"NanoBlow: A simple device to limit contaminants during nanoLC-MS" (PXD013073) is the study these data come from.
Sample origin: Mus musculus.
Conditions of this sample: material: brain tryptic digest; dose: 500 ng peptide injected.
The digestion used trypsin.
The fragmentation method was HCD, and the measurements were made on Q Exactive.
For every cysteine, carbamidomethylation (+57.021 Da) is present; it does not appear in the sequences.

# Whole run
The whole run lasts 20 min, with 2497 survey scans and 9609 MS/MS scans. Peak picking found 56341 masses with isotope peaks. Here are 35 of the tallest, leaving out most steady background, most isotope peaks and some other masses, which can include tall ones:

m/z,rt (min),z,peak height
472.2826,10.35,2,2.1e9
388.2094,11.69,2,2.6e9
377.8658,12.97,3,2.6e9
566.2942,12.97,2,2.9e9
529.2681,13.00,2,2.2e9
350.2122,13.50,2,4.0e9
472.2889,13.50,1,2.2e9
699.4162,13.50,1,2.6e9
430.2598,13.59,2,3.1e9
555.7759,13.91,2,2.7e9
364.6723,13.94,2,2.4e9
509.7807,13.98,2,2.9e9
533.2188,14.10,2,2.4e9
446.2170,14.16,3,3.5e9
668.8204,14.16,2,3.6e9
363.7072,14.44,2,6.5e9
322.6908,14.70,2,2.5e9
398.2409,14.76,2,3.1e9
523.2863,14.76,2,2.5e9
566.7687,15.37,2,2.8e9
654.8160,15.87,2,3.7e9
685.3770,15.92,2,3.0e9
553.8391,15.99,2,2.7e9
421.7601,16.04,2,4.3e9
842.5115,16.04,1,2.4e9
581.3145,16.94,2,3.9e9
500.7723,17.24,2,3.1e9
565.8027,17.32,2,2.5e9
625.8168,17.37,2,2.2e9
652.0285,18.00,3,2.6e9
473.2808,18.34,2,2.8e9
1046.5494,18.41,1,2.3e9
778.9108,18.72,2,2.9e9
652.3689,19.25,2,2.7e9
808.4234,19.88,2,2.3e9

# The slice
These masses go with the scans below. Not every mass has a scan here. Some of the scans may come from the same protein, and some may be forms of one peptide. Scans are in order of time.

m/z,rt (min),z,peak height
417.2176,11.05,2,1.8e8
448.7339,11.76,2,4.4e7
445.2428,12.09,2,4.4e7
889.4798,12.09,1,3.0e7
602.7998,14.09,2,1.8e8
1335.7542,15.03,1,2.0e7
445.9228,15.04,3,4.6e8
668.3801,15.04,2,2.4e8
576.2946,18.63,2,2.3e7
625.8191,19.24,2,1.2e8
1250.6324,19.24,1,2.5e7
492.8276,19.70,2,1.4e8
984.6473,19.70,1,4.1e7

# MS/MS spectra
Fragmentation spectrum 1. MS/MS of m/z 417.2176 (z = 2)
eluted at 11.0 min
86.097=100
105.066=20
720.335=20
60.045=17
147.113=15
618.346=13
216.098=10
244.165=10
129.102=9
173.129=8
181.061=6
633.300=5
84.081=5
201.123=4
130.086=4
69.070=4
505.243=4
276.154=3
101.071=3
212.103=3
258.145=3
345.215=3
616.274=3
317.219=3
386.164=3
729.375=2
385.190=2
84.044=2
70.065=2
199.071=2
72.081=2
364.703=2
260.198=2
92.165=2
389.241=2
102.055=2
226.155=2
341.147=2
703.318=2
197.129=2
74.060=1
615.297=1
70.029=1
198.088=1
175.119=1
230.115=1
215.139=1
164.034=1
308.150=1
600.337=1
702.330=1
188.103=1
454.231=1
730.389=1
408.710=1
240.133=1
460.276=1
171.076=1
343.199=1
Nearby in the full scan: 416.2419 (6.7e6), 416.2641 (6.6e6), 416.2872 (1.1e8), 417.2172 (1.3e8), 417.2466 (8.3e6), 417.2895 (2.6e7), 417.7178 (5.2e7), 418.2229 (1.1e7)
Peak identities:
60.045: Imm-S
84.044: Imm-E-H2O
84.081: Imm-K-NH3
86.097: Imm-L/I
102.055: Imm-E
129.102: y1-H2O
130.086: y1-NH3
147.113: y1
173.129: a2
201.123: b2
258.145: y2-H2O
276.154: y2
308.150: y5-H2O++
389.241: y3
408.710: prec-NH3++
615.297: y5-H2O
616.274: y5-NH3
633.300: y5
702.330: y6-H2O
703.318: y6-NH3
720.335: y6
Sequences that fit:
- LSEDLEK, 0.45
- ISEDLEK, 0.45

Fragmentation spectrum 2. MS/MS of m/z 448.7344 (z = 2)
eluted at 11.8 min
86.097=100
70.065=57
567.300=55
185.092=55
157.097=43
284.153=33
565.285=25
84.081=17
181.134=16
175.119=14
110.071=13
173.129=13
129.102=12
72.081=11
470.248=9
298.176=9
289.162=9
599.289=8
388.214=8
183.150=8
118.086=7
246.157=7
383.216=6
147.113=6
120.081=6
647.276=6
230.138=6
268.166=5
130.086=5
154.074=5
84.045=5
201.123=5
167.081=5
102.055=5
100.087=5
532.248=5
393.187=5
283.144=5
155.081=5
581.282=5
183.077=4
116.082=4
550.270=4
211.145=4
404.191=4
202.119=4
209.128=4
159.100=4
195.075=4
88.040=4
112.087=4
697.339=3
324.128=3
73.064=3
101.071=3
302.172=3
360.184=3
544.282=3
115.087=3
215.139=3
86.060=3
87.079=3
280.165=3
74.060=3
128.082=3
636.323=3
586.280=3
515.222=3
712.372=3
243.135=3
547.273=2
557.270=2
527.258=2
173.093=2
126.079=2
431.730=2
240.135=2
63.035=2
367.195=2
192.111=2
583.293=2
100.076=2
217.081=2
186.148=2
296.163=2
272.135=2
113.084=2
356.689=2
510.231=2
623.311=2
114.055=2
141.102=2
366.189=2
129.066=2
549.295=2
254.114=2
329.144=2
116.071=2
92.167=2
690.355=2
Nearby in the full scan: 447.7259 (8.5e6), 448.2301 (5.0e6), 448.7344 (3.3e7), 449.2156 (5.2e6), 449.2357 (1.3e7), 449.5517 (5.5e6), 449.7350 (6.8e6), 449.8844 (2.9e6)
Peak identities:
70.065: Imm-P
84.081: Imm-K-NH3
86.097: Imm-L/I
120.081: Imm-F
129.102: y1-H2O
130.086: y1-NH3
147.113: y1
157.097: a2
167.081: b2-H2O
185.092: b2
201.123: y2-NH3
280.165: b3-H2O
298.176: b3
356.689: y6++
599.289: y5
712.372: y6
Sequences that fit:
- SPLFSM[+15.9949]AK, 0.65

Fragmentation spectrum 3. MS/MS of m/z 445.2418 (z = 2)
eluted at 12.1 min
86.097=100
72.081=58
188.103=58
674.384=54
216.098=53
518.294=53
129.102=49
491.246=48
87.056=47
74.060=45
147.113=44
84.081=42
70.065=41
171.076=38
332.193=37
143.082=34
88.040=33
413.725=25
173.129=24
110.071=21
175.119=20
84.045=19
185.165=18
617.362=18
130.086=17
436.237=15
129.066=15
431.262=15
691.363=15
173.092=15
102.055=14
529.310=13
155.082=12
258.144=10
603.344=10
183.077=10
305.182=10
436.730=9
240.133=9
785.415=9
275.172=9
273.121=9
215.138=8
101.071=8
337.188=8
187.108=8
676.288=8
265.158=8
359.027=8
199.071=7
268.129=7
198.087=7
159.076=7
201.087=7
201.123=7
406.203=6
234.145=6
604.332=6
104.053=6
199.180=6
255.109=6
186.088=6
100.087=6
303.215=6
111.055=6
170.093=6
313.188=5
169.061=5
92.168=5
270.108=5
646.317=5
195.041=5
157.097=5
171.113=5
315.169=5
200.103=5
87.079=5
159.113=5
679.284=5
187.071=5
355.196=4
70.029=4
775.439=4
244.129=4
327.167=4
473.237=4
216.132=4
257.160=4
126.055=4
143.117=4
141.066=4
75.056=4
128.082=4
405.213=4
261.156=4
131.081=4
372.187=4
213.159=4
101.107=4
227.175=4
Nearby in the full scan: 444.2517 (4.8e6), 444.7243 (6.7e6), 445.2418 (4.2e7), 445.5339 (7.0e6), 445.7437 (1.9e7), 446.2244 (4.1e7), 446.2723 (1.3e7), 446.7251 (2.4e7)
Peak identities:
72.081: Imm-V
74.060: Imm-T
84.045: Imm-Q-NH3
84.081: Imm-K-NH3
87.056: a1
101.071: Imm-Q
101.107: Imm-K
129.102: y1-H2O
130.086: y1-NH3
147.113: y1
188.103: a2
198.087: b2-H2O
199.071: b2-NH3
216.098: b2
216.132: y4++
244.129: internal GVS
255.109: b3-H2O
257.160: y2-H2O
258.144: y2-NH3
273.121: b3
275.172: y2
315.169: y3-NH3
332.193: y3
372.187: b4
431.262: y4
436.237: prec-H2O++
436.730: prec-NH3++
518.294: y5
617.362: y6
674.384: y7
Sequences that fit:
- NTGVSVGQK, 0.99

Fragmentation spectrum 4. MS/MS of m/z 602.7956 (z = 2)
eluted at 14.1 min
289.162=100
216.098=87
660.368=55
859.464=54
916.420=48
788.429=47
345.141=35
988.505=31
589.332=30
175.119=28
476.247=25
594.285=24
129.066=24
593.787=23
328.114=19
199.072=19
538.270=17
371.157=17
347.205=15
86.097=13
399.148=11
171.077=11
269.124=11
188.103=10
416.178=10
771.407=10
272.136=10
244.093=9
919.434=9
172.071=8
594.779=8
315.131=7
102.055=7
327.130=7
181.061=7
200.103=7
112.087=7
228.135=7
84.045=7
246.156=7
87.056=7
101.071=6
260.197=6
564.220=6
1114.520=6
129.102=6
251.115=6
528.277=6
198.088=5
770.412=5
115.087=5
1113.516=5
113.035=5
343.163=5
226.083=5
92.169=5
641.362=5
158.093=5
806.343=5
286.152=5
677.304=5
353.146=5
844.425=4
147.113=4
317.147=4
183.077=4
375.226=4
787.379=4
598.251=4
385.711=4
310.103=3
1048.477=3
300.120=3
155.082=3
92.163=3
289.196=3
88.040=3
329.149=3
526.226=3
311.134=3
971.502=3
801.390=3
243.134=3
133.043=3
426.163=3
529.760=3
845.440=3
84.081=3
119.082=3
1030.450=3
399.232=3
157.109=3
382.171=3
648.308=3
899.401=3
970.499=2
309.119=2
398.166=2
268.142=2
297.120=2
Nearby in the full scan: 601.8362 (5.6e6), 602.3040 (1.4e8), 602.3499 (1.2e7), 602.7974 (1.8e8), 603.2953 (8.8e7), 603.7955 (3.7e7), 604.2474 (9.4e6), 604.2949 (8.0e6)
Peak identities:
84.045: Imm-E-H2O
86.097: Imm-L/I
87.056: Imm-N
88.040: Imm-D
102.055: a1
112.087: Imm-R-NH3
133.043: Imm-C(cam)
157.109: y1-H2O
158.093: y1-NH3
175.119: y1
268.142: b2-H2O
269.124: b2-NH3
272.136: y2-NH3
286.152: b2
289.162: y2
399.232: b3
528.277: b4
529.760: y8-NH3++
538.270: y8++
564.220: y4
593.787: prec-H2O++
594.285: prec-H2O++ iso1
641.362: b5
677.304: y5
801.390: b6
806.343: y6
899.401: b7-NH3
916.420: b7
919.434: y7
Sequences that fit:
- ERLELCDNR, 0.90

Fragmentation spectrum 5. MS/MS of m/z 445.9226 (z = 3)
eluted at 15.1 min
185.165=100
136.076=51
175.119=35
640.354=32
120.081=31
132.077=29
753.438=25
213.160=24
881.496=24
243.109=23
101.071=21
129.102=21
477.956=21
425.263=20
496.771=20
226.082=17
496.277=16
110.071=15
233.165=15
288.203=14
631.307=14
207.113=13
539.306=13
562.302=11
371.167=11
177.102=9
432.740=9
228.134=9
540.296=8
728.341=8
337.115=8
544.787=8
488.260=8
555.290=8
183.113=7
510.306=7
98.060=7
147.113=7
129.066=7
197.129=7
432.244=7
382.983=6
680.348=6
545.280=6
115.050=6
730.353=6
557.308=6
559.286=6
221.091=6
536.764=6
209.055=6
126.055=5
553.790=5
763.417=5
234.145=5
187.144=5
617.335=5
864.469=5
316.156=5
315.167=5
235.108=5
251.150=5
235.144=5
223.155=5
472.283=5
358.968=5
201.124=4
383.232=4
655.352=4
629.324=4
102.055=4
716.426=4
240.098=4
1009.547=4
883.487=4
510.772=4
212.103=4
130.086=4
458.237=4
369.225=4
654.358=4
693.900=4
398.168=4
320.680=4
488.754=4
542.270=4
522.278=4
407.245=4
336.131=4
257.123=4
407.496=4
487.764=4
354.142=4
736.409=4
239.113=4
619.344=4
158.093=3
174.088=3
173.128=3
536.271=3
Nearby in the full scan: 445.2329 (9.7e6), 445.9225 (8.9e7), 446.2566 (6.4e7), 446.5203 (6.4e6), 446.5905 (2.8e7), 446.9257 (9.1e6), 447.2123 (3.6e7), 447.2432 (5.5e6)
Peak identities:
101.071: Imm-Q
110.071: Imm-H
158.093: y1-NH3
175.119: y1
185.165: a2
213.160: b2
288.203: y2
320.680: y5++
371.167: internal NQQ
425.263: y3
432.244: y7-H2O++
432.740: y7-NH3++
496.277: y8-H2O++
496.771: y8-NH3++
522.278: y4-NH3
539.306: y4
553.790: y9-NH3++
562.302: y9++
640.354: y5
736.409: y6-NH3
753.438: y6
864.469: y7-NH3
881.496: y7
1009.547: y8
Sequences that fit:
- VLNQQLTNHIR, 0.99

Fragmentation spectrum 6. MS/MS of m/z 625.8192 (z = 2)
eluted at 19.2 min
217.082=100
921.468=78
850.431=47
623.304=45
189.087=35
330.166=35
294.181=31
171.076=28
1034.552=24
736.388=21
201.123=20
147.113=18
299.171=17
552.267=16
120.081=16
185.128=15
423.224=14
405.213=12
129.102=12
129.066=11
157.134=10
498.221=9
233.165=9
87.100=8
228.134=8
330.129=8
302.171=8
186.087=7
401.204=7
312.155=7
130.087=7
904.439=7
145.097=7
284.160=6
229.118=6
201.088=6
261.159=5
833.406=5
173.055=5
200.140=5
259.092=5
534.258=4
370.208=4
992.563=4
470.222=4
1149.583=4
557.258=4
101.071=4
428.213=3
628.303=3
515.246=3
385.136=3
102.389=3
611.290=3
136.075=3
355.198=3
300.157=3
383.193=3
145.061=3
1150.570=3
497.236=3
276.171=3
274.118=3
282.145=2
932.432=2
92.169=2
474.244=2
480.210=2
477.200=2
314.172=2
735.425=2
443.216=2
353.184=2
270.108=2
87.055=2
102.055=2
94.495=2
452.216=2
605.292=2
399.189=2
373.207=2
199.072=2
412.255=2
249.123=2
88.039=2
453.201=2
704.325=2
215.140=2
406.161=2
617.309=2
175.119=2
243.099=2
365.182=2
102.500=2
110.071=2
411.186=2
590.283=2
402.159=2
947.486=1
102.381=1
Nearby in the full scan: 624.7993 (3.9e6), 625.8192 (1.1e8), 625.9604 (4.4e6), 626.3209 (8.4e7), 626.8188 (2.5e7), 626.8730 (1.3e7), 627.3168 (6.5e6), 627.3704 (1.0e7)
Peak identities:
87.055: Imm-N
88.039: Imm-D
102.055: Imm-E
120.081: Imm-F
129.102: y1-H2O
130.087: y1-NH3
147.113: y1
157.134: internal IA-CO
185.128: internal IA
186.087: internal AN
189.087: a2
199.072: b2-H2O
200.140: internal NL-CO
201.088: internal AE
201.123: internal DI-CO
217.082: b2
228.134: internal NL
229.118: internal DI
259.092: internal EE
276.171: y2-H2O
294.181: y2
299.171: internal IAN
300.157: internal DIA
302.171: a3
312.155: y5++
314.172: internal LAE
330.129: internal AEE
330.166: b3
370.208: internal ANLA
373.207: a4
383.193: b4-H2O
401.204: b4
405.213: y3-H2O
406.161: internal EEF
412.255: internal IANL
423.224: y3
428.213: internal NLAE
443.216: internal LAEE
477.200: internal AEEF
497.236: b5-H2O
498.221: b5-NH3
515.246: b5
534.258: y4-H2O
552.267: y4
605.292: y5-H2O
617.309: prec-NH3++
623.304: y5
736.388: y6
833.406: y7-NH3
850.431: y7
904.439: y8-NH3
921.468: y8
1034.552: y9
1149.583: y10
Sequences that fit:
- TDIANLAEEFK, 0.99

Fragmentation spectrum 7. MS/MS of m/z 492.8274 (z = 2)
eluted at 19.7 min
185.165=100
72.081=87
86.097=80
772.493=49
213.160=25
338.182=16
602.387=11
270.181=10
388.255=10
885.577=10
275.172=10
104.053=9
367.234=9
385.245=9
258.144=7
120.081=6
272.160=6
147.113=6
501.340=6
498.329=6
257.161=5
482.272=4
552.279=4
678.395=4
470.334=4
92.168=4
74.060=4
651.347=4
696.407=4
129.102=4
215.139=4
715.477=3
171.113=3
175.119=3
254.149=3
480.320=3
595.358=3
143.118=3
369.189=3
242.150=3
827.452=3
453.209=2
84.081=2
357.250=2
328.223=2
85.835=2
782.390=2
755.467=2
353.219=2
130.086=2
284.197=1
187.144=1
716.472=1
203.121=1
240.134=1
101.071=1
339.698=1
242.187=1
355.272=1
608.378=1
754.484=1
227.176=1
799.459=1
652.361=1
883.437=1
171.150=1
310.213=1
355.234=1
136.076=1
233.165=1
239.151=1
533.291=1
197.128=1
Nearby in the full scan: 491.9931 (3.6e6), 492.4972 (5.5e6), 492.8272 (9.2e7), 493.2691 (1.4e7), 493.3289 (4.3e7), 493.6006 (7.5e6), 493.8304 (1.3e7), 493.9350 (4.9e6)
Peak identities:
72.081: Imm-V
74.060: Imm-T
84.081: Imm-K-NH3
86.097: Imm-L/I
101.071: Imm-Q
129.102: y1-H2O
130.086: y1-NH3
143.118: internal LG-CO
147.113: y1
171.113: internal LG
185.165: a2
187.144: internal LT-CO
197.128: internal LT-H2O
213.160: b2
215.139: internal LT
227.176: internal LL
242.150: internal LQ
242.187: a3
254.149: internal GLT-H2O
257.161: y2-H2O
258.144: y2-NH3
270.181: b3
272.160: internal GLT
275.172: y2
284.197: internal LGL
310.213: internal LTL-H2O
328.223: internal LTL
355.234: internal LLQ
385.245: internal LGLT
388.255: y3
501.340: y4
602.387: y5
715.477: y6
754.484: y7-H2O
755.467: y7-NH3
772.493: y7
885.577: y8
Sequences that fit:
- VLGLTLLQK, 0.99

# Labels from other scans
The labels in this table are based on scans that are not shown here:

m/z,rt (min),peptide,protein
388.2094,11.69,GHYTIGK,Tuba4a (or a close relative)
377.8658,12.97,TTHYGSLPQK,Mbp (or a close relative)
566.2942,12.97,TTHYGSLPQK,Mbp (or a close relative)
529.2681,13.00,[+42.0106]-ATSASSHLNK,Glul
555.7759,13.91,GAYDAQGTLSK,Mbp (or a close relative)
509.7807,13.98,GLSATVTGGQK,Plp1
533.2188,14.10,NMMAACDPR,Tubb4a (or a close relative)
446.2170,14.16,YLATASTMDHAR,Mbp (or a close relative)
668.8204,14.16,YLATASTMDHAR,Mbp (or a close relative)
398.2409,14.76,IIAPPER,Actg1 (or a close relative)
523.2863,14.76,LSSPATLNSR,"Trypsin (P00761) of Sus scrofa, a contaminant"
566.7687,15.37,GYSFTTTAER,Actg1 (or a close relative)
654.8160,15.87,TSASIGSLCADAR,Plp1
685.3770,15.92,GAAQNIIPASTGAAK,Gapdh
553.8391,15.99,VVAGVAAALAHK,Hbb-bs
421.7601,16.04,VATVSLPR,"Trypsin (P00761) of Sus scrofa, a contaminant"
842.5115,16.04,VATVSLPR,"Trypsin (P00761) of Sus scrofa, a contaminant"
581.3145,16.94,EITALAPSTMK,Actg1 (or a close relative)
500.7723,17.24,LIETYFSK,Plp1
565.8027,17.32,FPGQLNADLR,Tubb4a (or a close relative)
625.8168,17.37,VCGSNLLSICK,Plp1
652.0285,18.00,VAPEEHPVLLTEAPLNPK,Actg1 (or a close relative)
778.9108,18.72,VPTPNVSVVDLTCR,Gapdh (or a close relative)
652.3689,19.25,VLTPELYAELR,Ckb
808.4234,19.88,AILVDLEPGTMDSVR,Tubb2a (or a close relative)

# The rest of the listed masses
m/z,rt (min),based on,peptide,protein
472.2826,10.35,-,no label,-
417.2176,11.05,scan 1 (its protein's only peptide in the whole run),LSEDLEK (I or L uncertain),Tex55 (or a close relative) (rests on one peptide)
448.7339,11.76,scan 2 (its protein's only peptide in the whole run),SPLFSM[+15.9949]AK (uncertain),"CIMAP1C, if the peptide is right (rests on one peptide)"
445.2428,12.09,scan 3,NTGVSVGQK,a variant or close relative of Ntm
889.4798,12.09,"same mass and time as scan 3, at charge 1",NTGVSVGQK,a variant or close relative of Ntm
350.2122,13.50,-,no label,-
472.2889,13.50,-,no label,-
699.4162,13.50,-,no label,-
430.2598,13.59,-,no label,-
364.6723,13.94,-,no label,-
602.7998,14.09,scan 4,ERLELCDNR,Uqcrh
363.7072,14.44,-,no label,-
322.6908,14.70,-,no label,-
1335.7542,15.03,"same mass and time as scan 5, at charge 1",VLNQQLTNHIR,Dnm1 (or a close relative)
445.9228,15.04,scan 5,VLNQQLTNHIR,Dnm1 (or a close relative)
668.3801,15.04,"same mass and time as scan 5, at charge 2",VLNQQLTNHIR,Dnm1 (or a close relative)
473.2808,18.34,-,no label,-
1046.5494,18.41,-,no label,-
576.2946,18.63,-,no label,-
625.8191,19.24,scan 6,TDIANLAEEFK,Aco2
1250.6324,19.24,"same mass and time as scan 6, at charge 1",TDIANLAEEFK,Aco2
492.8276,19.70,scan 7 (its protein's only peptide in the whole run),VLGLTLLQK,Glo1 (rests on one peptide)
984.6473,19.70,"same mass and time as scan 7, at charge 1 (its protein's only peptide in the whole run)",VLGLTLLQK,Glo1 (rests on one peptide)